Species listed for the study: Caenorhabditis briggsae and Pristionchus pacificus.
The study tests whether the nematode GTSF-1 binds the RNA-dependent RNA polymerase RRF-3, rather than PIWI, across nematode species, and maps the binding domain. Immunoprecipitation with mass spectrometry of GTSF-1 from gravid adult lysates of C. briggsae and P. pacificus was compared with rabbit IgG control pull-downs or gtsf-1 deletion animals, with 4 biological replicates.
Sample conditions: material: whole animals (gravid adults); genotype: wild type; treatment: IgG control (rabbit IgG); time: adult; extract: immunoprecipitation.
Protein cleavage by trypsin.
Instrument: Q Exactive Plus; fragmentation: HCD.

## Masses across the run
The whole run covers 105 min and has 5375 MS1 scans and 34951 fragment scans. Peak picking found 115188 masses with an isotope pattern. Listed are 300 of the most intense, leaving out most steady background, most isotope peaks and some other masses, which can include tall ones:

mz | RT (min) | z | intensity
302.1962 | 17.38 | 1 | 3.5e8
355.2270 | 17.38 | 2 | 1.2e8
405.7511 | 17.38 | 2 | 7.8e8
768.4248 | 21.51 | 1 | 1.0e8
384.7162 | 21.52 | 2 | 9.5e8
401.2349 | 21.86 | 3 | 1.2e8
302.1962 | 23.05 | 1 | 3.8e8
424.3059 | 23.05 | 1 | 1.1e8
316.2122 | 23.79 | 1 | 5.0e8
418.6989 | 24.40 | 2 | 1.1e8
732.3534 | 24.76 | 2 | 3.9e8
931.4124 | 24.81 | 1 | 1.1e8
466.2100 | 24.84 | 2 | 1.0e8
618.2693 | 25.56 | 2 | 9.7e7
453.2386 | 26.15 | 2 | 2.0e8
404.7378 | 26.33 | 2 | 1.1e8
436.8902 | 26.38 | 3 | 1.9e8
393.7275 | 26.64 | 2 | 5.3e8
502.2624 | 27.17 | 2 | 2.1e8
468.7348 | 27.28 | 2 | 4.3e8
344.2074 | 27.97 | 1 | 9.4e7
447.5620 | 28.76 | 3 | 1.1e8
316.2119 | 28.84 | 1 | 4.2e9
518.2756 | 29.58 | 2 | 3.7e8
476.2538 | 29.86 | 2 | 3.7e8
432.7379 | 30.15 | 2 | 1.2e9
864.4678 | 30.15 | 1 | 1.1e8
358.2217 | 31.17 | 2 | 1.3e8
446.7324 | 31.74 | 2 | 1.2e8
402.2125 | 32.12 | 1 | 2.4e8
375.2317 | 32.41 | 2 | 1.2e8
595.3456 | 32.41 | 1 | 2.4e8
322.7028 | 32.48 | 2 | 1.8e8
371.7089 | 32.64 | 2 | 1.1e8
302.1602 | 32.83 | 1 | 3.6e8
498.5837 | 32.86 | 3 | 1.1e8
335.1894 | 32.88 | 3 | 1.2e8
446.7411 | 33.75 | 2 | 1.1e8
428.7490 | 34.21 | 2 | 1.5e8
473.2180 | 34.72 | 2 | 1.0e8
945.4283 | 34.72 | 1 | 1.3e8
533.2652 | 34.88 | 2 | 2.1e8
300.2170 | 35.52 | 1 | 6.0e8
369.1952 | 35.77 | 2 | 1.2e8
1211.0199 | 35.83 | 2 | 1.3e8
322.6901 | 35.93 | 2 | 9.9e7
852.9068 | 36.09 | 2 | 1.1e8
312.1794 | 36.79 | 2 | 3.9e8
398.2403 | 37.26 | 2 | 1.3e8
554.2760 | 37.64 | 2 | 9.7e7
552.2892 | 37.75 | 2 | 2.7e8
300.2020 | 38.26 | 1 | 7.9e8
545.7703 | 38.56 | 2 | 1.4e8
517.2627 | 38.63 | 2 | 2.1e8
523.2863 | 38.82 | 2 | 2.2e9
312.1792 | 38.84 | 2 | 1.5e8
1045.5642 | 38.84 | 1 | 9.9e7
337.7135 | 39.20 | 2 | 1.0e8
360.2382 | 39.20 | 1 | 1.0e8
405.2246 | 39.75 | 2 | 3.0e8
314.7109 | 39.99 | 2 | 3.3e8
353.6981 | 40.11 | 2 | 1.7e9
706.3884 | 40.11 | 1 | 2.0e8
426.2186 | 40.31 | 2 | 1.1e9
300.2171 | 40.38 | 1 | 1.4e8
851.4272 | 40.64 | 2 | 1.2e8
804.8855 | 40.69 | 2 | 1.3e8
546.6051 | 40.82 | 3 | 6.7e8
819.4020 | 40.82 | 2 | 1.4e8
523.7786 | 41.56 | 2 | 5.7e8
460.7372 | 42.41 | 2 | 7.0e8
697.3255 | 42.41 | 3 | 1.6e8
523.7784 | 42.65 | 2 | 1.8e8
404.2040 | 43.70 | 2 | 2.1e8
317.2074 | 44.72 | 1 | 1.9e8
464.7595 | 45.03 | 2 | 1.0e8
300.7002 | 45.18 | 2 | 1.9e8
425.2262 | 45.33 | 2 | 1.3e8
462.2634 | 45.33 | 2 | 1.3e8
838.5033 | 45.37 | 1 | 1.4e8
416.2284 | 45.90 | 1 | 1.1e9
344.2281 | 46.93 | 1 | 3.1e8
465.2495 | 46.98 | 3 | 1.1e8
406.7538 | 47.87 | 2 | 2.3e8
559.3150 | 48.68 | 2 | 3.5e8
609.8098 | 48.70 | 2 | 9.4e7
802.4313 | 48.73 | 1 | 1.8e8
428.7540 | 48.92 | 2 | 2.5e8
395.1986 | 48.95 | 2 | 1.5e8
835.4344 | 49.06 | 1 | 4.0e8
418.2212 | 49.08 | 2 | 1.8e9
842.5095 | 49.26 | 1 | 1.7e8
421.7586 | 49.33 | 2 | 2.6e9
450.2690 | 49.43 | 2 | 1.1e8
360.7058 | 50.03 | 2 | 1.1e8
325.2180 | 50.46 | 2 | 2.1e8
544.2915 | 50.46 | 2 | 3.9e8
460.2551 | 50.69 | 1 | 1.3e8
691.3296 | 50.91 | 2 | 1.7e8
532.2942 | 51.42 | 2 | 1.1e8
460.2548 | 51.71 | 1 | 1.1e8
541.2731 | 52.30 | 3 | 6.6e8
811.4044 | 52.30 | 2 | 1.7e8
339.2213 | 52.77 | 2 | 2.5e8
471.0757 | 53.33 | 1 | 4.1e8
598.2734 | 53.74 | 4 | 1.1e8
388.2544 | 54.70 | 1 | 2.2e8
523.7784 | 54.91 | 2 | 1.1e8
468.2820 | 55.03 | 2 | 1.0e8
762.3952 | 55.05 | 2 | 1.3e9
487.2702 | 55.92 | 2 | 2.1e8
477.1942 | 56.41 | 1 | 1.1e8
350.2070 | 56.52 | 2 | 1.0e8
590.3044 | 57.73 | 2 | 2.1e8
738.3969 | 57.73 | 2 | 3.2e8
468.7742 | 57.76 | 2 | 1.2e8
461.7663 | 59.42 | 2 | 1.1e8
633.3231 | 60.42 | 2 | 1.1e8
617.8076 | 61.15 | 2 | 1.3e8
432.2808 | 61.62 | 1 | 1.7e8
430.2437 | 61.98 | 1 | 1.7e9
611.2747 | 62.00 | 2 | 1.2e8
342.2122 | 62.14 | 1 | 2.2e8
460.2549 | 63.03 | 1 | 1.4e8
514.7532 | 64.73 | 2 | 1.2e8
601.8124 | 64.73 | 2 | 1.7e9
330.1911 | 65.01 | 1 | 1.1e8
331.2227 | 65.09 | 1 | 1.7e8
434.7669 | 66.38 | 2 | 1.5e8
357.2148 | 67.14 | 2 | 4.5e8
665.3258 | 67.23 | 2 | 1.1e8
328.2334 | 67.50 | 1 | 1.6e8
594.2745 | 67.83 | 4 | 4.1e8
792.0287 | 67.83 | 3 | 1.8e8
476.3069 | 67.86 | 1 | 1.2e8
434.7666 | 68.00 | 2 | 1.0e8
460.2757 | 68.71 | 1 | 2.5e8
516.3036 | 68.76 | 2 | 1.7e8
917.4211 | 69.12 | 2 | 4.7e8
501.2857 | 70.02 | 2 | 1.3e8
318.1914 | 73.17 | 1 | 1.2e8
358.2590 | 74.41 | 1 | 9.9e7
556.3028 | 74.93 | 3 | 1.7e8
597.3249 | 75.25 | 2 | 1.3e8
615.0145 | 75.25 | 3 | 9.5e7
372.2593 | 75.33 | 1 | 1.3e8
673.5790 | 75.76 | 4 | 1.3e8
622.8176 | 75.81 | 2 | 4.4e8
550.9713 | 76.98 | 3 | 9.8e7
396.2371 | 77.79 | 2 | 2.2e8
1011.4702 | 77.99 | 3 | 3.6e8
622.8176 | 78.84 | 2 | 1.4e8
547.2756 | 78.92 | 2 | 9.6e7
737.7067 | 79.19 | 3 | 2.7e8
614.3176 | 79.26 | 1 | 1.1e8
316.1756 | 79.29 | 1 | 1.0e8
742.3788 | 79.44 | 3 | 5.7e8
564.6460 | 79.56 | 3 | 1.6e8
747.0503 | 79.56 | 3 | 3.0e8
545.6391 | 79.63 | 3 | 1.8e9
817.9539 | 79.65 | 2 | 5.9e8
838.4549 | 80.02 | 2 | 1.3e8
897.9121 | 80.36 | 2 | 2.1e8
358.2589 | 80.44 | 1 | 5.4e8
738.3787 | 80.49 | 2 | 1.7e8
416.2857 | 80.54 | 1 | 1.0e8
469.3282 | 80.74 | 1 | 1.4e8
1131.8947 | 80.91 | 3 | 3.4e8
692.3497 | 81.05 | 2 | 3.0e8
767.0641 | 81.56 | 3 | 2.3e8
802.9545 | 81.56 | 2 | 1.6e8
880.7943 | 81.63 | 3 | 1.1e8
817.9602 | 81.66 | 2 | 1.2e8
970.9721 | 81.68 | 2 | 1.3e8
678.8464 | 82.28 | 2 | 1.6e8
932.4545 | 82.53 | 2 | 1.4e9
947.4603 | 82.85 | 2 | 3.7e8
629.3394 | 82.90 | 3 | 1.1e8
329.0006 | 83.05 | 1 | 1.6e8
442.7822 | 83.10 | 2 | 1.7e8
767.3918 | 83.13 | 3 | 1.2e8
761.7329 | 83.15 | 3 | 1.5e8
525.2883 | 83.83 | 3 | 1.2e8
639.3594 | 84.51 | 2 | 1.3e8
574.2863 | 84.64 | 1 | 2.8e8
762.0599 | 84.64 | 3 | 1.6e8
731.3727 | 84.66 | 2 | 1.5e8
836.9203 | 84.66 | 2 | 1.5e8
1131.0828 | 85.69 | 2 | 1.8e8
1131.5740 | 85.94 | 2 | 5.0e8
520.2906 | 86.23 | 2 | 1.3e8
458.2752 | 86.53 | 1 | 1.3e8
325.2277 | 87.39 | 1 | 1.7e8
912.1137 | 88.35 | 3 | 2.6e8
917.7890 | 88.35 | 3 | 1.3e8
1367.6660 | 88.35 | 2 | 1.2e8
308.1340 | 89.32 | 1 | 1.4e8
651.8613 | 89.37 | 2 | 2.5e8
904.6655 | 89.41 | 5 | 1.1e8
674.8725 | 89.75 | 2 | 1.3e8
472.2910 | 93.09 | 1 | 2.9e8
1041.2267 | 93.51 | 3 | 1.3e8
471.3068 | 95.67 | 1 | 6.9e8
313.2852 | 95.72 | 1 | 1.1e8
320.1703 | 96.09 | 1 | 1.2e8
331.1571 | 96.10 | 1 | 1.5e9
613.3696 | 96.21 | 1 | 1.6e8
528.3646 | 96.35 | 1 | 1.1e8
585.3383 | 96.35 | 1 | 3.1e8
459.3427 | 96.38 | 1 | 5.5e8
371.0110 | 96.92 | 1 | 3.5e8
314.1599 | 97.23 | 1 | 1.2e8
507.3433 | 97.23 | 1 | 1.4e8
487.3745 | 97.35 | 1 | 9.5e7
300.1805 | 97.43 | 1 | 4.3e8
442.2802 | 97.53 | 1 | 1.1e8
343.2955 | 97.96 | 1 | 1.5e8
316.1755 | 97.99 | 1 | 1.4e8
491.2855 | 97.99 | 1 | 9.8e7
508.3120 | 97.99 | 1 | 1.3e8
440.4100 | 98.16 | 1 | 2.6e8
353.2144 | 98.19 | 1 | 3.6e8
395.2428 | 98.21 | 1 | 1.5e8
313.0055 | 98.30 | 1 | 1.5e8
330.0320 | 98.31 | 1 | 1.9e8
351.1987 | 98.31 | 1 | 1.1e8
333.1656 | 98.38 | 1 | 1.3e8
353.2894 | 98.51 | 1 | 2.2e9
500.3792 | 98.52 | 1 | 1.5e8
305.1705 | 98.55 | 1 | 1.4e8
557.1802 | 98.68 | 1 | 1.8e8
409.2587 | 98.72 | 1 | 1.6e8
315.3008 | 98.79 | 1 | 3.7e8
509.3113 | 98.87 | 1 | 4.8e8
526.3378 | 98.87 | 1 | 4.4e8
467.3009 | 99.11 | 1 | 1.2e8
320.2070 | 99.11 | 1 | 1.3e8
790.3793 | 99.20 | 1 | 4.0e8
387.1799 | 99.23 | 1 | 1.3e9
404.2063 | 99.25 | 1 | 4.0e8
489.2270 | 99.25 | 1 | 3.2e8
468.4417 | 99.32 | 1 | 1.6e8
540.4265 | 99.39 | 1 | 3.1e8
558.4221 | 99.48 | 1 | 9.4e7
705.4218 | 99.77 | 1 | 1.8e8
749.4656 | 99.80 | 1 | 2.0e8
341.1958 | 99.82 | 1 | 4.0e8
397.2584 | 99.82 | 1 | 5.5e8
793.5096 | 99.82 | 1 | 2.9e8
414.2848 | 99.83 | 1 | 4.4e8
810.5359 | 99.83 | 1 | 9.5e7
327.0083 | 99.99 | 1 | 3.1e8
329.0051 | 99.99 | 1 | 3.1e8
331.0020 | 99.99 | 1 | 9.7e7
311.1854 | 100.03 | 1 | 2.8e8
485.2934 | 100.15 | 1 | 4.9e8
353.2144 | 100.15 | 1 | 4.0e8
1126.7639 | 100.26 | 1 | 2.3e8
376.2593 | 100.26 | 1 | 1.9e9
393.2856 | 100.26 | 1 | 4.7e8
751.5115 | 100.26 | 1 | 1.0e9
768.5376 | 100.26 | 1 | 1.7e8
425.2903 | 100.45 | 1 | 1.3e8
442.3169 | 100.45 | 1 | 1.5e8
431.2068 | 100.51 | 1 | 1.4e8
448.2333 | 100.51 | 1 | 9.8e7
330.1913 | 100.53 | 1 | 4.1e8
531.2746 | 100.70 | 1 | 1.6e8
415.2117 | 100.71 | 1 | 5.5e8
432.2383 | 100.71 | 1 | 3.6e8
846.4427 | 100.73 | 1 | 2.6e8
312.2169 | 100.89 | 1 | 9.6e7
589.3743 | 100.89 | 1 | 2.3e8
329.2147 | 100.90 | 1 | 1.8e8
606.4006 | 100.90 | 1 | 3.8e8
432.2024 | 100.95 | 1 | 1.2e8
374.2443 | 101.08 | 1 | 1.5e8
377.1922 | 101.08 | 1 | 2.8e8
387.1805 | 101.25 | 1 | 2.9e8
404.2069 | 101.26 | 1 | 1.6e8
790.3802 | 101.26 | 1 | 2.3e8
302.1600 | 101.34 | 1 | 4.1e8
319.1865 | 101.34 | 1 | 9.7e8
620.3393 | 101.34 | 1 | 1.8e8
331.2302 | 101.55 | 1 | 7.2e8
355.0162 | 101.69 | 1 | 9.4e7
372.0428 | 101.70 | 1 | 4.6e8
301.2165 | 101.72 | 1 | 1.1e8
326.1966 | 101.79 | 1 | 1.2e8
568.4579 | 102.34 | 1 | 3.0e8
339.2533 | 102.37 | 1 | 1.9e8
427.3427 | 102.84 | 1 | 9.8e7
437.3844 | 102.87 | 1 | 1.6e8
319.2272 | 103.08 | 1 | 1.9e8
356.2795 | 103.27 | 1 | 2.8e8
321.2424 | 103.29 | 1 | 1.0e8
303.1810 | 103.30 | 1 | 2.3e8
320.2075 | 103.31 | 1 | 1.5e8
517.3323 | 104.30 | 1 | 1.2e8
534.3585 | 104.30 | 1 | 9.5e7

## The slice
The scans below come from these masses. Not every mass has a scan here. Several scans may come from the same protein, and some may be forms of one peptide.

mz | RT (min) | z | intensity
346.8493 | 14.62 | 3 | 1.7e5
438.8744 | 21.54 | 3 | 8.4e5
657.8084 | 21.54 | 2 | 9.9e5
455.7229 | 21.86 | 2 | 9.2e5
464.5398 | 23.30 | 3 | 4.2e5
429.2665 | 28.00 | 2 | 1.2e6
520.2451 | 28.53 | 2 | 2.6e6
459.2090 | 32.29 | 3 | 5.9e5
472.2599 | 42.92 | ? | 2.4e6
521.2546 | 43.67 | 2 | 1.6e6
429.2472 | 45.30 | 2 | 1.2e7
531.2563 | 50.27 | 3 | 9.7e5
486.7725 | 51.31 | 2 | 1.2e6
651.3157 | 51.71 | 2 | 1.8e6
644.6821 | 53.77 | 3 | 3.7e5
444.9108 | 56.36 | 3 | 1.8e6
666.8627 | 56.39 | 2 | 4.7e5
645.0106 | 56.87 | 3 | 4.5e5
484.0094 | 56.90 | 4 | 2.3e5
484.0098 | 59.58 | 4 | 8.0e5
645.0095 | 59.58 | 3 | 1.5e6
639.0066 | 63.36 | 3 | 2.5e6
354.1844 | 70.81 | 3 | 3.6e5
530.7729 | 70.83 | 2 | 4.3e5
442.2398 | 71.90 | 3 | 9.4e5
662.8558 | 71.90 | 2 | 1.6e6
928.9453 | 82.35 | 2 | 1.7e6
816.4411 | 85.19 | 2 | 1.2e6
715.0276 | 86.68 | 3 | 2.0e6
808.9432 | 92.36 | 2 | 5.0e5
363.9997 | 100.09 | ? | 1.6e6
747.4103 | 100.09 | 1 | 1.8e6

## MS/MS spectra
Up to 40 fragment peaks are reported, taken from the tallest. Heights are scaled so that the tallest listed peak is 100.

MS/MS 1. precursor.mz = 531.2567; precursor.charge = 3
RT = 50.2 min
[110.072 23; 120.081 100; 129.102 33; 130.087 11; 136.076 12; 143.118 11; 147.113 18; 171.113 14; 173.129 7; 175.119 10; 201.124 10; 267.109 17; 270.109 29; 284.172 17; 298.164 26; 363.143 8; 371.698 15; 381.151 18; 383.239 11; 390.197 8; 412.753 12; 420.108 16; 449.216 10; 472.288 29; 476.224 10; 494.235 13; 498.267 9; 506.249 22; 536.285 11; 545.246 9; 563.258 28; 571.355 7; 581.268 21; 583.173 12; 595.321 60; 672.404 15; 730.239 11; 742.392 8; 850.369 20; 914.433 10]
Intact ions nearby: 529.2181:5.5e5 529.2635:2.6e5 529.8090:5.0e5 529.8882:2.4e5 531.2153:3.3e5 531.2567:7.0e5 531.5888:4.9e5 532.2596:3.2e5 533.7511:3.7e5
What it could be: {"EHNISPGDFPDVHK": "99%"}
Source protein: Rme-1 (WBGene00115983, A0A2A6C956, Pristionchus pacificus)
Ions assigned: 110.072 (imm H) | 120.081 (imm F) | 129.102 (y1-H2O) | 130.087 (y1-NH3) | 147.113 (y1) | 173.129 (IS-CO internal) | 201.124 (IS internal) | 267.109 (b2) | 270.109 (PGD internal) | 284.172 (y2) | 298.164 (y5^2) | 363.143 (b3-H2O) | 371.698 (y6^2) | 381.151 (b3) | 383.239 (y3) | 449.216 (PDVH internal) | 476.224 (b4-H2O) | 494.235 (b4) | 498.267 (y4) | 506.249 (y9^2) | 563.258 (b5-H2O) | 581.268 (b5) | 595.321 (y5) | 742.392 (y6) | 850.369 (b8) | 914.433 (y8)

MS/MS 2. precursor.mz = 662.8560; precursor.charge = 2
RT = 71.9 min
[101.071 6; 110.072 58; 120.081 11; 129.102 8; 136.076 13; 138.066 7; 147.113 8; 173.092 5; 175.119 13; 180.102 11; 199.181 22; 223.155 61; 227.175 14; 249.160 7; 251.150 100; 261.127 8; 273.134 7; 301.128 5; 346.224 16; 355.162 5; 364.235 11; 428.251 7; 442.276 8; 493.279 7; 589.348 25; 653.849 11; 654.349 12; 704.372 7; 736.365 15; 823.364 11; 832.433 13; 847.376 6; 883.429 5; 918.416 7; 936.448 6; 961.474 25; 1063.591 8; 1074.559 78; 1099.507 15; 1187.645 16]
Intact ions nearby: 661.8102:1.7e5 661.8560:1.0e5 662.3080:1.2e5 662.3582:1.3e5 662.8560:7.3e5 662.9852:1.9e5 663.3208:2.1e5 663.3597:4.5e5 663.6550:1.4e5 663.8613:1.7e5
What it could be: {"HLLEQDFPGIR": "99%"}
Source protein: Rme-1 (WBGene00115983, A0A2A6C956, Pristionchus pacificus)
Ions assigned: 101.071 (imm Q) | 110.072 (imm H) | 120.081 (imm F) | 175.119 (y1) | 199.181 (LL-CO internal) | 223.155 (a2) | 227.175 (LL internal) | 251.150 (b2) | 346.224 (b3-H2O) | 364.235 (b3) | 442.276 (y4) | 493.279 (b4) | 589.348 (y5) | 653.849 (precursor-H2O^2) | 654.349 (precursor-NH3^2) | 704.372 (y6) | 736.365 (b6) | 832.433 (y7) | 883.429 (b7) | 961.474 (y8) | 1074.559 (y9) | 1187.645 (y10)

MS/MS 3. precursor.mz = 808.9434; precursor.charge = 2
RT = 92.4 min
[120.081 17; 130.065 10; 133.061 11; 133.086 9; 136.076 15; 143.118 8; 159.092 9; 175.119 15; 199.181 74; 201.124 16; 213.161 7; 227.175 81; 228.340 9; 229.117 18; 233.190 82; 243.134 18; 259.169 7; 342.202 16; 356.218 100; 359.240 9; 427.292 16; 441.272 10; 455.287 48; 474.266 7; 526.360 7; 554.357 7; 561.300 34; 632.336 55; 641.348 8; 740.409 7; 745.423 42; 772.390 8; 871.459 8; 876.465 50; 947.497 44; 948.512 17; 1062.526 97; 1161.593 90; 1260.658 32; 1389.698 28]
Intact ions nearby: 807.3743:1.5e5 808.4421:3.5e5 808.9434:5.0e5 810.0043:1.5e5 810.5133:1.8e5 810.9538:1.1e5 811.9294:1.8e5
What it could be: {"LLEVVDAMLASDIAR isolated at M+1": "99%"}
Source protein: Rme-1 (WBGene00115983, A0A2A6C956, Pristionchus pacificus)
Ions assigned: 175.119 (y1) | 199.181 (a2) | 201.124 (EV-CO internal) | 227.175 (b2) | 229.117 (EV internal) | 243.134 (LE internal) | 342.202 (LEV internal) | 356.218 (b3) | 359.240 (y3) | 427.292 (a4) | 441.272 (LEVV internal) | 455.287 (b4) | 474.266 (y4) | 526.360 (a5) | 554.357 (b5) | 561.300 (y5) | 632.336 (y6) | 740.409 (b7) | 745.423 (y7) | 871.459 (b8) | 876.465 (y8) | 947.497 (y9) | 1062.526 (y10) | 1161.593 (y11) | 1260.658 (y12) | 1389.698 (y13)

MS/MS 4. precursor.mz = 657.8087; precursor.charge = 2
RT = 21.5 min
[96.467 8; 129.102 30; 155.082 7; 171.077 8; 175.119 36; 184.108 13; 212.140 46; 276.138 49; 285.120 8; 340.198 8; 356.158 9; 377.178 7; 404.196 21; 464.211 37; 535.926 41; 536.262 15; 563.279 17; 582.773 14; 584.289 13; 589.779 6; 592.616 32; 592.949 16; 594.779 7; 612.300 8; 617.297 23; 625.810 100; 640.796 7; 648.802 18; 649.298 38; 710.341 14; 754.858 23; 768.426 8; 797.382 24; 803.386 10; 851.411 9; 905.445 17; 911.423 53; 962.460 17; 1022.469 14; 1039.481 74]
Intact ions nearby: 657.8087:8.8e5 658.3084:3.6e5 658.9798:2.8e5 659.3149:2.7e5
What it could be: {"M[+15.9949]KQNSFVSSDR": "99%"}
Source protein: Large subunit ribosomal protein 26 (WBGene00305041, A0A8R1ZA81, Pristionchus pacificus)
Ions assigned: 175.119 (y1) | 212.140 (b2-CH4SO) | 276.138 (b2) | 340.198 (b3-CH4SO) | 377.178 (y3) | 404.196 (b3) | 464.211 (y4) | 563.279 (y5) | 584.289 (y10^2) | 625.810 (precursor-CH4SO^2) | 648.802 (precursor-H2O^2) | 649.298 (precursor-NH3^2) | 710.341 (y6) | 797.382 (y7) | 851.411 (b7) | 911.423 (y8) | 1039.481 (y9)

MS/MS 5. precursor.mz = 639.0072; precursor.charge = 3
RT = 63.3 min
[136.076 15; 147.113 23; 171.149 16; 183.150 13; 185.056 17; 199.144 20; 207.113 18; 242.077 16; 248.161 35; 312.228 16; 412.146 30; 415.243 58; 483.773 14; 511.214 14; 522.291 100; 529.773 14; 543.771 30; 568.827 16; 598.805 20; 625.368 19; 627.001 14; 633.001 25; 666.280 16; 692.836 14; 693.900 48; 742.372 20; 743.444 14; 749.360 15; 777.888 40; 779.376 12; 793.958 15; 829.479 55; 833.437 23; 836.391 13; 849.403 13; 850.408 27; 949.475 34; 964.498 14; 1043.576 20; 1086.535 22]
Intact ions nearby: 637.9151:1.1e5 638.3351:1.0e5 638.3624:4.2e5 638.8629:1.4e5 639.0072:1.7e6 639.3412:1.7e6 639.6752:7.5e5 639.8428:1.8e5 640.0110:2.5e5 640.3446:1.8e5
What it could be: {"SN[-17.0265]GSTVHIGIHPSNVAITK": "70%"}
Source protein: Large subunit ribosomal protein 26 (WBGene00305041, A0A8R1ZA81, Pristionchus pacificus), if the peptide is right
Ions assigned: 147.113 (y1) | 185.056 (b2) | 242.077 (b3) | 248.161 (y2) | 412.146 (b5-H2O) | 415.243 (y8^2) | 483.773 (y9^2) | 511.214 (b6-H2O) | 543.771 (b11^2) | 568.827 (y11^2) | 625.368 (y12^2) | 633.001 (precursor-H2O^3) | 666.280 (b7) | 692.836 (b14^2) | 693.900 (y13^2) | 742.372 (b15^2) | 777.888 (b16^2) | 779.376 (b8) | 793.958 (y15^2) | 829.479 (y8) | 836.391 (b9) | 949.475 (b10) | 1086.535 (b11)

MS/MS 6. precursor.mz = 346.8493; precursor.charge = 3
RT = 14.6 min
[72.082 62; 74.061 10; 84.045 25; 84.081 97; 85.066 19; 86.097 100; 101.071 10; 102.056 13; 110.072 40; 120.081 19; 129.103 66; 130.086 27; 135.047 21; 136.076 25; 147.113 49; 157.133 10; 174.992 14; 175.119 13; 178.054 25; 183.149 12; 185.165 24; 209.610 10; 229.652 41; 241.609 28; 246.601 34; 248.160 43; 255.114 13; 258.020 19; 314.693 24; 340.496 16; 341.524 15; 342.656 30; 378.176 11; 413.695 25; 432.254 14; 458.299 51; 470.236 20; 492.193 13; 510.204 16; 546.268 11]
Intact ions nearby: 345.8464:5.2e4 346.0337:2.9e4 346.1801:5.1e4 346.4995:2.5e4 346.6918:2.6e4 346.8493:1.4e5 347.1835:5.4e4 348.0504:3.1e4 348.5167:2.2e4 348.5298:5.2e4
What it could be: {"KM[+15.9949]M[+15.9949]SAPLTK": "65%"}
Source protein: Large subunit ribosomal protein 26 (WBGene00305041, A0A8R1ZA81, Pristionchus pacificus), if the peptide is right
Ions assigned: 74.061 (y1^2) | 84.081 (imm K-NH3) | 86.097 (imm L/I) | 129.103 (y1-H2O) | 130.086 (y1-NH3) | 147.113 (y1) | 229.652 (y4^2) | 246.601 (b4-H2O^2) | 248.160 (y2) | 458.299 (y4) | 492.193 (b4-H2O) | 510.204 (b4)

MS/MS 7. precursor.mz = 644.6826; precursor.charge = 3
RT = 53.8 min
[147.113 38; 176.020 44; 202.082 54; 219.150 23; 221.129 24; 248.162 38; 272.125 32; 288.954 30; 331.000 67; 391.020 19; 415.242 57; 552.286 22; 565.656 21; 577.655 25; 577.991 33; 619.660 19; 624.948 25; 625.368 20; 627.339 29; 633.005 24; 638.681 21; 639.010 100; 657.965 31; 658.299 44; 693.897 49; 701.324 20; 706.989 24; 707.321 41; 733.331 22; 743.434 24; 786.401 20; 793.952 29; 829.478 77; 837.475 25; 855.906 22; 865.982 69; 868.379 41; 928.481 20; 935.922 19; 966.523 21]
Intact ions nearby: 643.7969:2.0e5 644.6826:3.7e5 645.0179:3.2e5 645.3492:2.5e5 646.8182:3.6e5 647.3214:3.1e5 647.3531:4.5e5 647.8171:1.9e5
What it could be: {"SNGSTVHIGIHPSNVAITK": "99%"}
Source protein: Large subunit ribosomal protein 26 (WBGene00305041, A0A8R1ZA81, Pristionchus pacificus)
Ions assigned: 147.113 (y1) | 202.082 (b2) | 248.162 (y2) | 415.242 (y8^2) | 552.286 (b11^2) | 577.655 (y17^3) | 577.991 (y17^3 M+1) | 625.368 (y12^2) | 638.681 (precursor-H2O^3) | 639.010 (precursor-NH3^3) | 693.897 (y13^2) | 743.434 (y14^2) | 786.401 (b16^2) | 793.952 (y15^2) | 829.478 (y8) | 837.475 (y16^2) | 865.982 (y17^2) | 966.523 (precursor^2)

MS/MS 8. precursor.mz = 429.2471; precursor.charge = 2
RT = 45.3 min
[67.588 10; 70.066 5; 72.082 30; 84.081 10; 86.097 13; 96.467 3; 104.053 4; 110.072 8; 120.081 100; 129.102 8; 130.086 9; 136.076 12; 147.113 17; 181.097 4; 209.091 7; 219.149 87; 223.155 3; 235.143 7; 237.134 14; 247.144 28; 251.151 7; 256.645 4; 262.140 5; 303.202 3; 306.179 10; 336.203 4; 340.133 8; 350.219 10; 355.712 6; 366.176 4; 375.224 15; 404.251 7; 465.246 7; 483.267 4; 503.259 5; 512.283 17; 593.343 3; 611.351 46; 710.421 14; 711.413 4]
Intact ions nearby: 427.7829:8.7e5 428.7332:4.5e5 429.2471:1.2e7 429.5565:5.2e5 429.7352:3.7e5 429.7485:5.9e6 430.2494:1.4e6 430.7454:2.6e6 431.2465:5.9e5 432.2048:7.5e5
What it could be: {"FVVHIDK": "99%"}
Source protein: Large subunit ribosomal protein 26 (WBGene00305041, A0A8R1ZA81, Pristionchus pacificus)
Ions assigned: 72.082 (imm V) | 84.081 (imm K-NH3) | 86.097 (imm L/I) | 110.072 (imm H) | 120.081 (imm F) | 129.102 (y1-H2O) | 130.086 (y1-NH3) | 147.113 (y1) | 219.149 (a2) | 223.155 (HI-CO internal) | 237.134 (VH internal) | 247.144 (b2) | 251.151 (HI internal) | 256.645 (y4^2) | 262.140 (y2) | 306.179 (y5^2) | 336.203 (VVH internal) | 350.219 (VHI internal) | 355.712 (y6^2) | 366.176 (HID internal) | 375.224 (y3) | 465.246 (VHID internal) | 483.267 (b4) | 512.283 (y4) | 593.343 (y5-H2O) | 611.351 (y5) | 710.421 (y6)

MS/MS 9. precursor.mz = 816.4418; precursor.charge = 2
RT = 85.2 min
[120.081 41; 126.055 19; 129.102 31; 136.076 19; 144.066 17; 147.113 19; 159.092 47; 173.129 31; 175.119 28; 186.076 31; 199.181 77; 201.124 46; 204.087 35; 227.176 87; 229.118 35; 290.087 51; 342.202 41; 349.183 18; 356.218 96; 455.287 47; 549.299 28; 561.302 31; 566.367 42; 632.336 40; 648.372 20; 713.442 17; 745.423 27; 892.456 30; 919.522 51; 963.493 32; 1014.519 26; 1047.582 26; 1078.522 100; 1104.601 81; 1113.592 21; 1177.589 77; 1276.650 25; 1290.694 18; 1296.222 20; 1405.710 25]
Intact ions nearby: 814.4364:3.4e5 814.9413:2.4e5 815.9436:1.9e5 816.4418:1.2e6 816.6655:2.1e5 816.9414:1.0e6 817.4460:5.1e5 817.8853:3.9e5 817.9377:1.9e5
What it could be: {"LLEVVDAM[+15.9949]LASDIAR": "99%"}
Source protein: Rme-1 (WBGene00115983, A0A2A6C956, Pristionchus pacificus)
Ions assigned: 175.119 (y1) | 199.181 (a2) | 201.124 (EV-CO internal) | 227.176 (b2) | 229.118 (EV internal) | 342.202 (LEV internal) | 356.218 (b3) | 455.287 (b4) | 561.302 (y5) | 632.336 (y6) | 745.423 (y7) | 892.456 (y8) | 963.493 (y9) | 1014.519 (y10-CH4SO) | 1078.522 (y10) | 1113.592 (y11-CH4SO) | 1177.589 (y11) | 1276.650 (y12) | 1405.710 (y13)

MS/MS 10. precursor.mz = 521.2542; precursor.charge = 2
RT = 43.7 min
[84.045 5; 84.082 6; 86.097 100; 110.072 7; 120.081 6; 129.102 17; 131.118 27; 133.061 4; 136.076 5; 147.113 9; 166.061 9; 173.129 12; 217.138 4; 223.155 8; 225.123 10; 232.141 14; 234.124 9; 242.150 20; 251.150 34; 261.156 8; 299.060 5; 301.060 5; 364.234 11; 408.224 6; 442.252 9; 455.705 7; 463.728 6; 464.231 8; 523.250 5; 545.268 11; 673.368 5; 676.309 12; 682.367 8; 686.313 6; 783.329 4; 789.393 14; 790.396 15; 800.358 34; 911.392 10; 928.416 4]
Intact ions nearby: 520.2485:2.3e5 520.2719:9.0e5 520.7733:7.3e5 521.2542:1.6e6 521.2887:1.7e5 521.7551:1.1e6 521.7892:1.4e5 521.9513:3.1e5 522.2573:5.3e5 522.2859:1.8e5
What it could be: {"LQNYDFNK": "99%"}
Source protein: Rme-1 (WBGene00115983, A0A2A6C956, Pristionchus pacificus)
Ions assigned: 84.045 (imm Q-NH3) | 84.082 (imm K-NH3) | 86.097 (imm L/I) | 120.081 (imm F) | 129.102 (y1-H2O) | 136.076 (imm Y) | 147.113 (y1) | 225.123 (b2-NH3) | 242.150 (b2) | 261.156 (y2) | 408.224 (y3) | 455.705 (y7-H2O^2) | 523.250 (y4) | 686.313 (y5) | 783.329 (y6-NH3) | 800.358 (y6) | 911.392 (y7-NH3) | 928.416 (y7)

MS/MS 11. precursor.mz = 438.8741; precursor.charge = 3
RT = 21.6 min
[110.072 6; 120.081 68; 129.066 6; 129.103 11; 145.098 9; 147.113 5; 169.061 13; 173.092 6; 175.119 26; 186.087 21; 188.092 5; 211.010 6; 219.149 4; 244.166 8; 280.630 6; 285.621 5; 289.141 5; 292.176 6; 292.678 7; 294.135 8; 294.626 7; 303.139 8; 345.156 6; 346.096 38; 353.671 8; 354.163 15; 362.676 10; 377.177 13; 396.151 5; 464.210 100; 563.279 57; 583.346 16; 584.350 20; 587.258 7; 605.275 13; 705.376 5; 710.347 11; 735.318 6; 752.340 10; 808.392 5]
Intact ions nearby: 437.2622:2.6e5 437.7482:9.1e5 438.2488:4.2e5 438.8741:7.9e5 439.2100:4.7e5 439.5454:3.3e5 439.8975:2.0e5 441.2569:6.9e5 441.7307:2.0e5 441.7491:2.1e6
The same neutral mass as scan 4, in a different charge state and at about the same time. Shared peaks include scan 4's y1, y3, y4, y5 and y6.
What it could be: {"M[+15.9949]KQNSFVSSDR": "98%"}
Source protein: Large subunit ribosomal protein 26 (WBGene00305041, A0A8R1ZA81, Pristionchus pacificus)
Ions assigned: 120.081 (imm F) | 175.119 (y1) | 294.135 (b5-H2O^2) | 294.626 (b5-NH3^2) | 303.139 (b5^2) | 377.177 (y3) | 464.210 (y4) | 563.279 (y5) | 587.258 (b5-H2O) | 605.275 (b5) | 710.347 (y6) | 735.318 (b6-NH3) | 752.340 (b6)

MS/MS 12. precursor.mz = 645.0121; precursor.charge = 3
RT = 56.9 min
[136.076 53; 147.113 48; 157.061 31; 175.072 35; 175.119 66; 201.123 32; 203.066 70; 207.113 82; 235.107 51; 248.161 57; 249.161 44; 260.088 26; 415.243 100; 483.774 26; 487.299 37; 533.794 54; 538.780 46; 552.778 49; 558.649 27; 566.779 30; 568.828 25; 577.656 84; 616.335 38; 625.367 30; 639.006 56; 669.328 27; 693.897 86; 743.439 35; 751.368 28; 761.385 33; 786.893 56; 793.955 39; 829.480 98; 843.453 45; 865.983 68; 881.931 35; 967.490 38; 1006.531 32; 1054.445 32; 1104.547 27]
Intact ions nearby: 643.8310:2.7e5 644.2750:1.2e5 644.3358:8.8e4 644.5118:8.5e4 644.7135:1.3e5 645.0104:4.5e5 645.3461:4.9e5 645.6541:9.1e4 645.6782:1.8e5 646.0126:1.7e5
Against scan 7, this peptide measures about 0.99 Da heavier. Shared peaks include that scan's y8, y8^2, y12^2, y13^2, y14^2, y15^2, y17^2 and y17^3. Moved by the same mass, divided by the ion's charge: that scan's b2 to 203.066, b11^2 to 552.778, b16^2 to 786.893.
What it could be: {"SN[+0.9840]GSTVHIGIHPSNVAITK": "95%"}
Source protein: Large subunit ribosomal protein 26 (WBGene00305041, A0A8R1ZA81, Pristionchus pacificus)
Ions assigned: 147.113 (y1) | 175.072 (a2) | 201.123 (TV internal) | 203.066 (b2) | 248.161 (y2) | 260.088 (b3) | 415.243 (y8^2) | 483.774 (y9^2) | 552.778 (b11^2) | 558.649 (y16^3) | 568.828 (y11^2) | 577.656 (y17^3) | 625.367 (y12^2) | 639.006 (precursor-H2O^3) | 693.897 (y13^2) | 743.439 (y14^2) | 751.368 (b15^2) | 786.893 (b16^2) | 793.955 (y15^2) | 829.480 (y8) | 865.983 (y17^2) | 967.490 (b10) | 1104.547 (b11)

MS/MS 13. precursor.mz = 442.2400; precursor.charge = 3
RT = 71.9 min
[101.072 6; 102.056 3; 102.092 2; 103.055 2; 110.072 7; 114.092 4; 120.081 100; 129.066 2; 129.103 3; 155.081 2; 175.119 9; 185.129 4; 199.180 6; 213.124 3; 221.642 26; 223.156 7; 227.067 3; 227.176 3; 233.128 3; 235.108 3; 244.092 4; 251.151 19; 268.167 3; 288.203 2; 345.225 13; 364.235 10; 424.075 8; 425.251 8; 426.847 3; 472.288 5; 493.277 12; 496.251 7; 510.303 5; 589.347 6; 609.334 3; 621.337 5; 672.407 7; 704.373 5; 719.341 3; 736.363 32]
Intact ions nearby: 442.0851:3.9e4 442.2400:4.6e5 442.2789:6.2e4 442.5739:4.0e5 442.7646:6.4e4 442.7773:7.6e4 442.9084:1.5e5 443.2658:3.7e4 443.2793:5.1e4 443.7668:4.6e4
The same neutral mass as scan 2, at another charge and at about the same time. The peaks in common include that scan's b2, b3, b4, b6, y1, y5 and y6.
What it could be: {"HLLEQDFPGIR": "99%"}
Source protein: Rme-1 (WBGene00115983, A0A2A6C956, Pristionchus pacificus)
Ions assigned: 101.072 (imm Q) | 102.056 (imm E) | 110.072 (imm H) | 120.081 (imm F) | 155.081 (PG internal) | 175.119 (y1) | 199.180 (LL-CO internal) | 221.642 (y4^2) | 223.156 (a2) | 227.176 (LL internal) | 244.092 (QD internal) | 251.151 (b2) | 268.167 (PGI internal) | 288.203 (y2) | 345.225 (y3) | 364.235 (b3) | 425.251 (y4-NH3) | 493.277 (b4) | 589.347 (y5) | 621.337 (b5) | 704.373 (y6) | 719.341 (b6-NH3) | 736.363 (b6)

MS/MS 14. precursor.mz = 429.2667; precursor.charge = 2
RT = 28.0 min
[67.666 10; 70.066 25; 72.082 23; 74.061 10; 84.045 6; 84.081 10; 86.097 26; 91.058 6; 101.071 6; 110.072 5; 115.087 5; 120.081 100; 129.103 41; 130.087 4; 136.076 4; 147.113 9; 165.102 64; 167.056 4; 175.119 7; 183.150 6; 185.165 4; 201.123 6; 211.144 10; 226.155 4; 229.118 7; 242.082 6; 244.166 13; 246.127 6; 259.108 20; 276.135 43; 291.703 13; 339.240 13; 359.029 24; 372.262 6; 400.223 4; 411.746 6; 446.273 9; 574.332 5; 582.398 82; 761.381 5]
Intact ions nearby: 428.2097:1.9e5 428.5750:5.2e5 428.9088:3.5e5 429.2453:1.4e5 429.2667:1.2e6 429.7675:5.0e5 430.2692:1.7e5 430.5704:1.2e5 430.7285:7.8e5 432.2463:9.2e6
What it could be: {"FQPIKPK": "85%"}
Source protein: Rme-1 (WBGene00115983, A0A2A6C956, Pristionchus pacificus)
Ions assigned: 70.066 (imm P) | 84.045 (imm Q-NH3) | 84.081 (imm K-NH3) | 86.097 (imm L/I) | 101.071 (imm Q) | 120.081 (imm F) | 129.103 (y1-H2O) | 130.087 (y1-NH3) | 147.113 (y1) | 183.150 (PI-CO internal) | 211.144 (PI internal) | 226.155 (y2-H2O) | 244.166 (y2) | 259.108 (b2-NH3) | 276.135 (b2) | 291.703 (y5^2) | 339.240 (PIK internal) | 372.262 (y3) | 582.398 (y5)

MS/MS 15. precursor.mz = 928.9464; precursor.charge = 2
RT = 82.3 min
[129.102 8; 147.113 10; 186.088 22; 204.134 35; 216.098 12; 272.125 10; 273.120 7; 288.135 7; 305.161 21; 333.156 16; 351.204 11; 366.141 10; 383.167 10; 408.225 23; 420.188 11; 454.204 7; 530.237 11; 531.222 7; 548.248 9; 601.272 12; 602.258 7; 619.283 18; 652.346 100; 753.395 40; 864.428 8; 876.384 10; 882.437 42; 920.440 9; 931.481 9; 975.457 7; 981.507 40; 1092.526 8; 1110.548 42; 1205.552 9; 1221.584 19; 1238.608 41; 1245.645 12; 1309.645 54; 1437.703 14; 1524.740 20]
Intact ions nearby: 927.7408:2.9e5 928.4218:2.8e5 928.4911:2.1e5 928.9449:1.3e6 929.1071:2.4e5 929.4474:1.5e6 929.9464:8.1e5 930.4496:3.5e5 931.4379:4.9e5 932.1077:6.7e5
What it could be: {"GGAFSQAQEVETPFGFGK": "99%"}
Source protein: Rme-1 (WBGene00115983, A0A2A6C956, Pristionchus pacificus)
Ions assigned: 129.102 (y1-H2O) | 147.113 (y1) | 186.088 (b3) | 204.134 (y2) | 216.098 (SQ internal) | 305.161 (a4) | 333.156 (b4) | 351.204 (y3) | 408.225 (y4) | 420.188 (b5) | 530.237 (b6-H2O) | 531.222 (b6-NH3) | 548.248 (b6) | 601.272 (b7-H2O) | 602.258 (b7-NH3) | 619.283 (b7) | 652.346 (y6) | 753.395 (y7) | 864.428 (y8-H2O) | 876.384 (b9) | 882.437 (y8) | 920.440 (precursor-NH3^2) | 975.457 (b10) | 981.507 (y9) | 1110.548 (y10) | 1205.552 (b12) | 1221.584 (y11-NH3) | 1238.608 (y11) | 1309.645 (y12) | 1437.703 (y13) | 1524.740 (y14)

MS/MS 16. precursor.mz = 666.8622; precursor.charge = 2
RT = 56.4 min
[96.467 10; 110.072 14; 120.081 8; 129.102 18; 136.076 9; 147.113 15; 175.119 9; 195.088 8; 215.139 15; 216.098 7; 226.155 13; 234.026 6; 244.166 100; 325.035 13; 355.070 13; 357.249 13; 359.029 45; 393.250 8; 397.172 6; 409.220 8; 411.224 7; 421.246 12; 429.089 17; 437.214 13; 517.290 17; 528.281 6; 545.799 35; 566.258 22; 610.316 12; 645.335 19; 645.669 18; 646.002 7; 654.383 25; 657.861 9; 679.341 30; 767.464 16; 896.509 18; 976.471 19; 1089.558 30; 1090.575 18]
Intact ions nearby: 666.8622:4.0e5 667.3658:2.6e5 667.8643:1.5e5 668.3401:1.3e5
What it could be: {"LEGHELPAELPK": "99%"}
Source protein: Rme-1 (WBGene00115983, A0A2A6C956, Pristionchus pacificus)
Ions assigned: 110.072 (imm H) | 129.102 (y1-H2O) | 147.113 (y1) | 195.088 (GH internal) | 215.139 (a2) | 226.155 (y2-H2O) | 244.166 (y2) | 357.249 (y3) | 409.220 (a4) | 411.224 (ELPA internal) | 437.214 (b4) | 517.290 (y9^2) | 545.799 (y10^2) | 566.258 (b5) | 610.316 (y11^2) | 654.383 (y6) | 657.861 (precursor-H2O^2) | 679.341 (b6) | 767.464 (y7) | 896.509 (y8) | 976.471 (b9) | 1089.558 (b10)

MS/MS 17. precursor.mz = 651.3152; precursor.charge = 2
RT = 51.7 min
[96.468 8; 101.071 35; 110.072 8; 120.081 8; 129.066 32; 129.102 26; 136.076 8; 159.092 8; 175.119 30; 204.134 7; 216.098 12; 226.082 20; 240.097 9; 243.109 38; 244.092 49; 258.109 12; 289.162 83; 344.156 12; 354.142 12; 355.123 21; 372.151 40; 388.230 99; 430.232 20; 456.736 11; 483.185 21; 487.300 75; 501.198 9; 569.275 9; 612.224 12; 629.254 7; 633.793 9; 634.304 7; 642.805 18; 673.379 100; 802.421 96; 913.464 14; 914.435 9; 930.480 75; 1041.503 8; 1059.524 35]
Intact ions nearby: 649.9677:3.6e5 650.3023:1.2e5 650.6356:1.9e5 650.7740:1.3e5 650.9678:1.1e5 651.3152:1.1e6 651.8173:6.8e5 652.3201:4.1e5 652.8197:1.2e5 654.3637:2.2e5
What it could be: {"GANEQEWVVNR": "99%"}
Source protein: Rme-1 (WBGene00115983, A0A2A6C956, Pristionchus pacificus)
Ions assigned: 101.071 (a2) | 129.066 (b2) | 159.092 (imm W) | 175.119 (y1) | 216.098 (NE-CO internal) | 226.082 (b3-NH3) | 240.097 (EQ-H2O internal) | 243.109 (b3) | 244.092 (NE internal) | 258.109 (EQ internal) | 289.162 (y2) | 344.156 (a4) | 354.142 (b4-H2O) | 355.123 (b4-NH3) | 372.151 (b4) | 388.230 (y3) | 456.736 (y7-H2O^2) | 483.185 (b5-NH3) | 487.300 (y4) | 501.198 (NEQE internal) | 612.224 (b6-NH3) | 629.254 (b6) | 642.805 (precursor-NH3^2) | 673.379 (y5) | 802.421 (y6) | 930.480 (y7) | 1041.503 (y8-H2O) | 1059.524 (y8)

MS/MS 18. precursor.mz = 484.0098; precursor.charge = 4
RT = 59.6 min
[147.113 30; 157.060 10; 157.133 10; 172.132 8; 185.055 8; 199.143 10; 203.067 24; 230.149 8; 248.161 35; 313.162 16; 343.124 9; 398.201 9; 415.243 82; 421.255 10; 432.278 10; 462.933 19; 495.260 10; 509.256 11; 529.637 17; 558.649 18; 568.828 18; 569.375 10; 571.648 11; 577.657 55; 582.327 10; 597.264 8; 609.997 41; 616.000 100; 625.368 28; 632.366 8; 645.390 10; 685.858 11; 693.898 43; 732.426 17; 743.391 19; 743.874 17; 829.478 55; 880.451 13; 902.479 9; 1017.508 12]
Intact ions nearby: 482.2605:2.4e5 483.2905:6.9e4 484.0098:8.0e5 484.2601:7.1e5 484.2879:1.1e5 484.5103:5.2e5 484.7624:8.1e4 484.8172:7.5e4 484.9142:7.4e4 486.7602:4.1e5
The same neutral mass as scan 12, in a different charge state, but 3 min later. Shared peaks include scan 12's y2, y8, y8^2, y11^2, y12^2, y13^2, y16^3 and y17^3.
What it could be: {"SN[+0.9840]GSTVHIGIHPSNVAITK": "95%"}
Source protein: Large subunit ribosomal protein 26 (WBGene00305041, A0A8R1ZA81, Pristionchus pacificus)
Ions assigned: 147.113 (y1) | 185.055 (b2-H2O) | 203.067 (b2) | 230.149 (y2-H2O) | 248.161 (y2) | 398.201 (PSNV internal) | 415.243 (y8^2) | 421.255 (HIGI internal) | 432.278 (y4) | 462.933 (y13^3) | 529.637 (y15^3) | 558.649 (y16^3) | 568.828 (y11^2) | 577.657 (y17^3) | 582.327 (PSNVAI internal) | 616.000 (y18^3) | 625.368 (y12^2) | 645.390 (y6) | 693.898 (y13^2) | 732.426 (y7) | 829.478 (y8)

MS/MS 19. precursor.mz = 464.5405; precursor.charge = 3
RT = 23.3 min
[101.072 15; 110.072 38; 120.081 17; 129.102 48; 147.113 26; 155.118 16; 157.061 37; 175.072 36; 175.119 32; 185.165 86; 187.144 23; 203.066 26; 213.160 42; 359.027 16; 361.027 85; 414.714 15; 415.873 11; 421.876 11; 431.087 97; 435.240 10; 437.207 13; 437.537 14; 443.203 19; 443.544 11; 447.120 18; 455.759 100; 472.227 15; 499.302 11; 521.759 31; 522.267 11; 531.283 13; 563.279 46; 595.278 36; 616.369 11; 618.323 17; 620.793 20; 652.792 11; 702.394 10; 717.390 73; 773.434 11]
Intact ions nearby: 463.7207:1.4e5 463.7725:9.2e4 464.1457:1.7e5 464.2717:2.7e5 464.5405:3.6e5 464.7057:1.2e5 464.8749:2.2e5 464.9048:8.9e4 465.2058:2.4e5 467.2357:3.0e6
What it could be: {"SDM[+15.9949]VDHQQLM[+15.9949]R": "99%"}
Source protein: Rme-1 (WBGene00115983, A0A2A6C956, Pristionchus pacificus)
Ions assigned: 101.072 (imm Q) | 110.072 (imm H) | 175.072 (a2) | 175.119 (y1) | 203.066 (b2) | 414.714 (y6^2) | 435.240 (y3) | 472.227 (y7^2) | 499.302 (y4-CH4SO) | 521.759 (y8^2) | 563.279 (y9-CH4SO^2) | 595.278 (y9^2) | 620.793 (y10-CH4SO^2) | 652.792 (y10^2)

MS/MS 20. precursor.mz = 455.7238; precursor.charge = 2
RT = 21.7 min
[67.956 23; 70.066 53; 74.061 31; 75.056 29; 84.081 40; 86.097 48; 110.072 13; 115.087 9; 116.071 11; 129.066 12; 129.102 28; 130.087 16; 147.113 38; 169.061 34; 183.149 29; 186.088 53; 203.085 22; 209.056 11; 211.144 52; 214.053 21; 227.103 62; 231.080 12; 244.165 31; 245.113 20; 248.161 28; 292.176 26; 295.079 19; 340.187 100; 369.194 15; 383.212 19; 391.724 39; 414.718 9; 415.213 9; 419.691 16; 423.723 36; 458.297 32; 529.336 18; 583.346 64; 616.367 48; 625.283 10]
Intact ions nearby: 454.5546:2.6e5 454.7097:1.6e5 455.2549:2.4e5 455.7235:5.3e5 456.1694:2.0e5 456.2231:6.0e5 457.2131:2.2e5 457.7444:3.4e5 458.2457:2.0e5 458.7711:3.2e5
What it could be: {"M[+15.9949]M[+15.9949]SAPLTK": "99%"}
Source protein: Large subunit ribosomal protein 26 (WBGene00305041, A0A8R1ZA81, Pristionchus pacificus)
Ions assigned: 70.066 (imm P) | 74.061 (imm T) | 84.081 (imm K-NH3) | 86.097 (imm L/I) | 129.102 (y1-H2O) | 130.087 (y1-NH3) | 147.113 (y1) | 231.080 (b2-CH4SO) | 248.161 (y2) | 295.079 (b2) | 423.723 (precursor-CH4SO^2) | 458.297 (y4) | 529.336 (y5) | 616.367 (y6)

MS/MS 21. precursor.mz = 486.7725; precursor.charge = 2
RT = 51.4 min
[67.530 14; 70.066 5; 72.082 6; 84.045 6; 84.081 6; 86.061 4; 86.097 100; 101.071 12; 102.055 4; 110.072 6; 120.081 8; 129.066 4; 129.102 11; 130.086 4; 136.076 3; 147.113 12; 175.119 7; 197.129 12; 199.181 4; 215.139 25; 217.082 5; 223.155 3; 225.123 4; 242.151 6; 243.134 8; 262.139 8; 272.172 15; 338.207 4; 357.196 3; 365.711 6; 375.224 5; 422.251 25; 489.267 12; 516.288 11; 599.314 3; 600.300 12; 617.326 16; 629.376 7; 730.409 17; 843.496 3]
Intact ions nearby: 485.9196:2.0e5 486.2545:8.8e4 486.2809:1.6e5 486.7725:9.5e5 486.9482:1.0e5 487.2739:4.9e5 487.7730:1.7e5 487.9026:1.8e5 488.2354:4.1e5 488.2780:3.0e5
What it could be: {"ELIQNLDK": "99%"}
Source protein: Rme-1 (WBGene00115983, A0A2A6C956, Pristionchus pacificus)
Ions assigned: 84.045 (imm E-H2O) | 84.081 (imm K-NH3) | 86.097 (imm L/I) | 101.071 (imm Q) | 102.055 (a1) | 129.102 (y1-H2O) | 130.086 (y1-NH3) | 147.113 (y1) | 215.139 (a2) | 225.123 (b2-H2O) | 242.151 (IQ internal) | 243.134 (b2) | 262.139 (y2) | 338.207 (b3-H2O) | 357.196 (y6-NH3^2) | 365.711 (y6^2) | 375.224 (y3) | 422.251 (y7^2) | 489.267 (y4) | 599.314 (y5-H2O) | 600.300 (y5-NH3) | 617.326 (y5) | 730.409 (y6) | 843.496 (y7)

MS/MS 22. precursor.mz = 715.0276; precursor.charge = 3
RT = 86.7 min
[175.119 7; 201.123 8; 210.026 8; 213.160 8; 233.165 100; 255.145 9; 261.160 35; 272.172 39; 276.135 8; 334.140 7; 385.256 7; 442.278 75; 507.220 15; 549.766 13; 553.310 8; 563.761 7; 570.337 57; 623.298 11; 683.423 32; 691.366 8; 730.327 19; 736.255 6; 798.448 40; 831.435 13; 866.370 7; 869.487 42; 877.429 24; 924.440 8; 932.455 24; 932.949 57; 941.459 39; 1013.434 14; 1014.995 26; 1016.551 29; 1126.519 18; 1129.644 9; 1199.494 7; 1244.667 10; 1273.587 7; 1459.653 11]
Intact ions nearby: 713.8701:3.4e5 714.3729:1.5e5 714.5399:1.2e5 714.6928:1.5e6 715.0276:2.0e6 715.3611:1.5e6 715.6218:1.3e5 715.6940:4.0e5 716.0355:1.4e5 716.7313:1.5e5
What it could be: {"LFQDEQHDLFADLQGLPR isolated at M+1": "99%"}
Source protein: Rme-1 (WBGene00115983, A0A2A6C956, Pristionchus pacificus)
Ions assigned: 175.119 (y1) | 233.165 (a2) | 255.145 (y2-NH3) | 261.160 (b2) | 272.172 (y2) | 276.135 (FQ internal) | 334.140 (FAD internal) | 385.256 (y3) | 442.278 (y4) | 507.220 (b8^2) | 553.310 (y5-NH3) | 563.761 (b9^2) | 570.337 (y5) | 683.423 (y6) | 691.366 (y12^2) | 730.327 (b12^2) | 798.448 (y7) | 869.487 (y8) | 877.429 (y15^2) | 932.455 (y16-H2O^2) | 932.949 (y16-NH3^2) | 941.459 (y16^2) | 1013.434 (b8) | 1014.995 (y17^2) | 1016.551 (y9) | 1126.519 (b9) | 1129.644 (y10) | 1244.667 (y11) | 1273.587 (b10) | 1459.653 (b12)

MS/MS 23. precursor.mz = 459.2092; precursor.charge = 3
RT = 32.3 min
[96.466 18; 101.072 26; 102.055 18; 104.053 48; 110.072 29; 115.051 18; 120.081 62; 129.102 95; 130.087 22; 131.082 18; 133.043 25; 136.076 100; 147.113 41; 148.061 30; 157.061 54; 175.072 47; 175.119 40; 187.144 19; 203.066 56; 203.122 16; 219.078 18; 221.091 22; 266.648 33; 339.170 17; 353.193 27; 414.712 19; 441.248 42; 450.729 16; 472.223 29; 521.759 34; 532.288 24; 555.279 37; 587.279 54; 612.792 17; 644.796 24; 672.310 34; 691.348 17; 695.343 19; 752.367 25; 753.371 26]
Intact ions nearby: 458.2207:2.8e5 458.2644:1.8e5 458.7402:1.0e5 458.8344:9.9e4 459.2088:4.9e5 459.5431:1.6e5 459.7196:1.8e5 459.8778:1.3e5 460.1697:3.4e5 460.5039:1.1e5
Against scan 19, the neutral mass is about 15.99 Da lighter. Recurring here: that scan's b2, y1, y6^2, y7^2 and y8^2. Shifted by that mass, divided by the ion's charge: scan 19's y9^2 to 587.279, y10^2 to 644.796.
What it could be: {"SDMVDHQQLM[+15.9949]R": "99%"}
Source protein: Rme-1 (WBGene00115983, A0A2A6C956, Pristionchus pacificus)
Ions assigned: 101.072 (imm Q) | 104.053 (imm M) | 110.072 (imm H) | 175.072 (a2) | 175.119 (y1) | 203.066 (b2) | 414.712 (y6^2) | 472.223 (y7^2) | 521.759 (y8^2) | 555.279 (y9-CH4SO^2) | 587.279 (y9^2) | 612.792 (y10-CH4SO^2) | 644.796 (y10^2)

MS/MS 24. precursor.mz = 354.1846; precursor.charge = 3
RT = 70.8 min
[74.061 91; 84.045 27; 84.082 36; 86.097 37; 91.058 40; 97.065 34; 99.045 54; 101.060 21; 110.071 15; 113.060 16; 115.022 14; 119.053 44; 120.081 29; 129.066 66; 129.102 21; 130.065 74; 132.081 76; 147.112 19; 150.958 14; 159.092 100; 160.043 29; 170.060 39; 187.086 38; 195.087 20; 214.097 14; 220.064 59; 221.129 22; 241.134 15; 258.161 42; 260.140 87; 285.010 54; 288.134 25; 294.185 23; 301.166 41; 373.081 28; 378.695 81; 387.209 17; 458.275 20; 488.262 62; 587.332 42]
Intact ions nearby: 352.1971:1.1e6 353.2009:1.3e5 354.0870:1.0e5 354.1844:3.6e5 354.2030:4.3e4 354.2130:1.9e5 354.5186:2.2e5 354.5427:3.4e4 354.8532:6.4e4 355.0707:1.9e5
What it could be: {"TWWVGHFK": "99%"}
Source protein: Uncharacterized protein (WBGene00274829, A0A2A6CWJ7, Pristionchus pacificus)
Ions assigned: 74.061 (y1^2) | 84.082 (imm K-NH3) | 110.071 (imm H) | 120.081 (imm F) | 129.102 (y1-H2O) | 147.112 (y1) | 159.092 (imm W) | 260.140 (a2) | 288.134 (b2) | 294.185 (y2) | 378.695 (y6-NH3^2) | 387.209 (y6^2) | 488.262 (y4) | 587.332 (y5)

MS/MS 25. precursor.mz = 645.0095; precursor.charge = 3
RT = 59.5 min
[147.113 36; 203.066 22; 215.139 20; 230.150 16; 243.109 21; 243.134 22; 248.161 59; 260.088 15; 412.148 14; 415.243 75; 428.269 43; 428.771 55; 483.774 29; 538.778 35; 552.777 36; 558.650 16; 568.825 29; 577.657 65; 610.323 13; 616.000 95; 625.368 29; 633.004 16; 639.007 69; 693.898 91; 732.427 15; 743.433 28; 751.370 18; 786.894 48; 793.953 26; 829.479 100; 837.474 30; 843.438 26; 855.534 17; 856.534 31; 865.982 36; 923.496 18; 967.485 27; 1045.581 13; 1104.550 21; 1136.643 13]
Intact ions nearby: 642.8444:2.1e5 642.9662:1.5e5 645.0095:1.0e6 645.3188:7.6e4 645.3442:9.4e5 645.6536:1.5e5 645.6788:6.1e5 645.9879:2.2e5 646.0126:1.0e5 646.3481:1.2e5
Same neutral mass as scan 18, in a different charge state and at about the same time. The peaks in common include that scan's y8, y8^2, y11^2, y12^2, y13^2, y16^3, y17^3 and y18^3.
What it could be: {"SN[+0.9840]GSTVHIGIHPSNVAITK": "99%"}
Source protein: Large subunit ribosomal protein 26 (WBGene00305041, A0A8R1ZA81, Pristionchus pacificus)
Ions assigned: 147.113 (y1) | 203.066 (b2) | 215.139 (IT internal) | 230.150 (y2-H2O) | 248.161 (y2) | 260.088 (b3) | 415.243 (y8^2) | 483.774 (y9^2) | 552.777 (b11^2) | 558.650 (y16^3) | 568.825 (y11^2) | 577.657 (y17^3) | 616.000 (y18^3) | 625.368 (y12^2) | 639.007 (precursor-H2O^3) | 693.898 (y13^2) | 732.427 (y7) | 743.433 (y14^2) | 751.370 (b15^2) | 786.894 (b16^2) | 793.953 (y15^2) | 829.479 (y8) | 837.474 (y16^2) | 843.438 (b17^2) | 865.982 (y17^2) | 923.496 (y18^2) | 967.485 (b10) | 1104.550 (b11) | 1136.643 (y11)

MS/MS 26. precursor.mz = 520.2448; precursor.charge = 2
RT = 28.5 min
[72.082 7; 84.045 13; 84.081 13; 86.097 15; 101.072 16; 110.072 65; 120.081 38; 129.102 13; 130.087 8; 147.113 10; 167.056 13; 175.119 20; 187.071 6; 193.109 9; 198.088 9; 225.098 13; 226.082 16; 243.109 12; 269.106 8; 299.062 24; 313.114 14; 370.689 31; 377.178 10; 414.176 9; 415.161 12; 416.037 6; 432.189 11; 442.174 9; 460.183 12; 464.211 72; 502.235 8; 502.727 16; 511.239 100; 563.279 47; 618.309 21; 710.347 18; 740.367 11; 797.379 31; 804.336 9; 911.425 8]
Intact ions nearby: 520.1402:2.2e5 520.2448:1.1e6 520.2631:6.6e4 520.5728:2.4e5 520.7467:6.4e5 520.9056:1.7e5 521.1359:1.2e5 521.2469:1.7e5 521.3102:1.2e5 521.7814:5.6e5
Relative to scan 11, this peptide measures about 275.13 Da lighter. Recurring here: that scan's y1, y3, y4, y5 and y6.
What it could be: {"QNSFVSSDR": "99%"}
Source protein: Large subunit ribosomal protein 26 (WBGene00305041, A0A8R1ZA81, Pristionchus pacificus)
Ions assigned: 72.082 (imm V) | 84.045 (imm Q-NH3) | 101.072 (a1) | 120.081 (imm F) | 175.119 (y1) | 225.098 (b2-H2O) | 226.082 (b2-NH3) | 243.109 (b2) | 313.114 (b3-NH3) | 377.178 (y3) | 460.183 (b4-NH3) | 464.211 (y4) | 511.239 (precursor-H2O^2) | 563.279 (y5) | 710.347 (y6) | 797.379 (y7) | 911.425 (y8)

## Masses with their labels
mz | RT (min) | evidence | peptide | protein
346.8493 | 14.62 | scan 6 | KM[+15.9949]M[+15.9949]SAPLTK (uncertain) | Large subunit ribosomal protein 26 (A0A8R1ZA81), if the peptide is right
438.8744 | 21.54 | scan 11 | M[+15.9949]KQNSFVSSDR | Large subunit ribosomal protein 26 (A0A8R1ZA81)
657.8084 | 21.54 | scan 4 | M[+15.9949]KQNSFVSSDR | Large subunit ribosomal protein 26 (A0A8R1ZA81)
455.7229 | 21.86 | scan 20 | M[+15.9949]M[+15.9949]SAPLTK | Large subunit ribosomal protein 26 (A0A8R1ZA81)
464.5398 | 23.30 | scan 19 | SDM[+15.9949]VDHQQLM[+15.9949]R | Rme-1 (A0A2A6C956)
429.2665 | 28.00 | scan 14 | FQPIKPK | Rme-1 (A0A2A6C956)
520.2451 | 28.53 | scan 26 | QNSFVSSDR | Large subunit ribosomal protein 26 (A0A8R1ZA81)
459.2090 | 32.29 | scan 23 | SDMVDHQQLM[+15.9949]R | Rme-1 (A0A2A6C956)
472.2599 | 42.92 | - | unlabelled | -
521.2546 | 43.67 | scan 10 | LQNYDFNK | Rme-1 (A0A2A6C956)
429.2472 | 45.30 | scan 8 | FVVHIDK | Large subunit ribosomal protein 26 (A0A8R1ZA81)
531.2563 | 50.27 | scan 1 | EHNISPGDFPDVHK | Rme-1 (A0A2A6C956)
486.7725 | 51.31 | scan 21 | ELIQNLDK | Rme-1 (A0A2A6C956)
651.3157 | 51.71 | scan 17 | GANEQEWVVNR | Rme-1 (A0A2A6C956)
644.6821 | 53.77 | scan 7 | SNGSTVHIGIHPSNVAITK | Large subunit ribosomal protein 26 (A0A8R1ZA81)
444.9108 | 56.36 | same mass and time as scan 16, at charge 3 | LEGHELPAELPK | Rme-1 (A0A2A6C956)
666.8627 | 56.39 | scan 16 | LEGHELPAELPK | Rme-1 (A0A2A6C956)
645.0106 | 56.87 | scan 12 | SN[+0.9840]GSTVHIGIHPSNVAITK | Large subunit ribosomal protein 26 (A0A8R1ZA81)
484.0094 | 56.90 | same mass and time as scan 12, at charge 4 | SN[+0.9840]GSTVHIGIHPSNVAITK | Large subunit ribosomal protein 26 (A0A8R1ZA81)
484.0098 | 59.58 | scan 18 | SN[+0.9840]GSTVHIGIHPSNVAITK | Large subunit ribosomal protein 26 (A0A8R1ZA81)
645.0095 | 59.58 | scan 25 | SN[+0.9840]GSTVHIGIHPSNVAITK | Large subunit ribosomal protein 26 (A0A8R1ZA81)
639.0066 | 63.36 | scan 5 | SN[-17.0265]GSTVHIGIHPSNVAITK (uncertain) | Large subunit ribosomal protein 26 (A0A8R1ZA81), if the peptide is right
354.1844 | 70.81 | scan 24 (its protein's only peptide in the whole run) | TWWVGHFK | Uncharacterized protein (A0A2A6CWJ7) (rests on one peptide)
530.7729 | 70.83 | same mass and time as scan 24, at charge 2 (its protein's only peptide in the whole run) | TWWVGHFK | Uncharacterized protein (A0A2A6CWJ7) (rests on one peptide)
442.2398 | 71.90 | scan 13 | HLLEQDFPGIR | Rme-1 (A0A2A6C956)
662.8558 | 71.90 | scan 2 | HLLEQDFPGIR | Rme-1 (A0A2A6C956)
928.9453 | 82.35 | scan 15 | GGAFSQAQEVETPFGFGK | Rme-1 (A0A2A6C956)
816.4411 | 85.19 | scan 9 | LLEVVDAM[+15.9949]LASDIAR | Rme-1 (A0A2A6C956)
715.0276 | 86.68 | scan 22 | LFQDEQHDLFADLQGLPR isolated at M+1 | Rme-1 (A0A2A6C956)
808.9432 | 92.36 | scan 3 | LLEVVDAMLASDIAR isolated at M+1 | Rme-1 (A0A2A6C956)
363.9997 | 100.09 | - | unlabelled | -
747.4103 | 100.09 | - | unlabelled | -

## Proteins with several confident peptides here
- Scans 1, 2, 3, 9, 10, 13, 14, 15, 16, 17, 19, 21, 22 and 23: 11 peptides of Rme-1 (WBGene00115983, A0A2A6C956, Pristionchus pacificus). These scans cover residues 113-123, 257-267, 306-323, 366-373, 381-394, 399-428, 453-470, 477-487 and 556-567 of its 589 residues.
- Scans 4, 7, 8, 11, 12, 18, 20, 25 and 26: 5 peptides of Large subunit ribosomal protein 26 (WBGene00305041, A0A8R1ZA81, Pristionchus pacificus). These scans cover residues 1-11, 29-36, 77-83 and 89-107 of its 143 residues. Scans 5 and 6 may belong here too.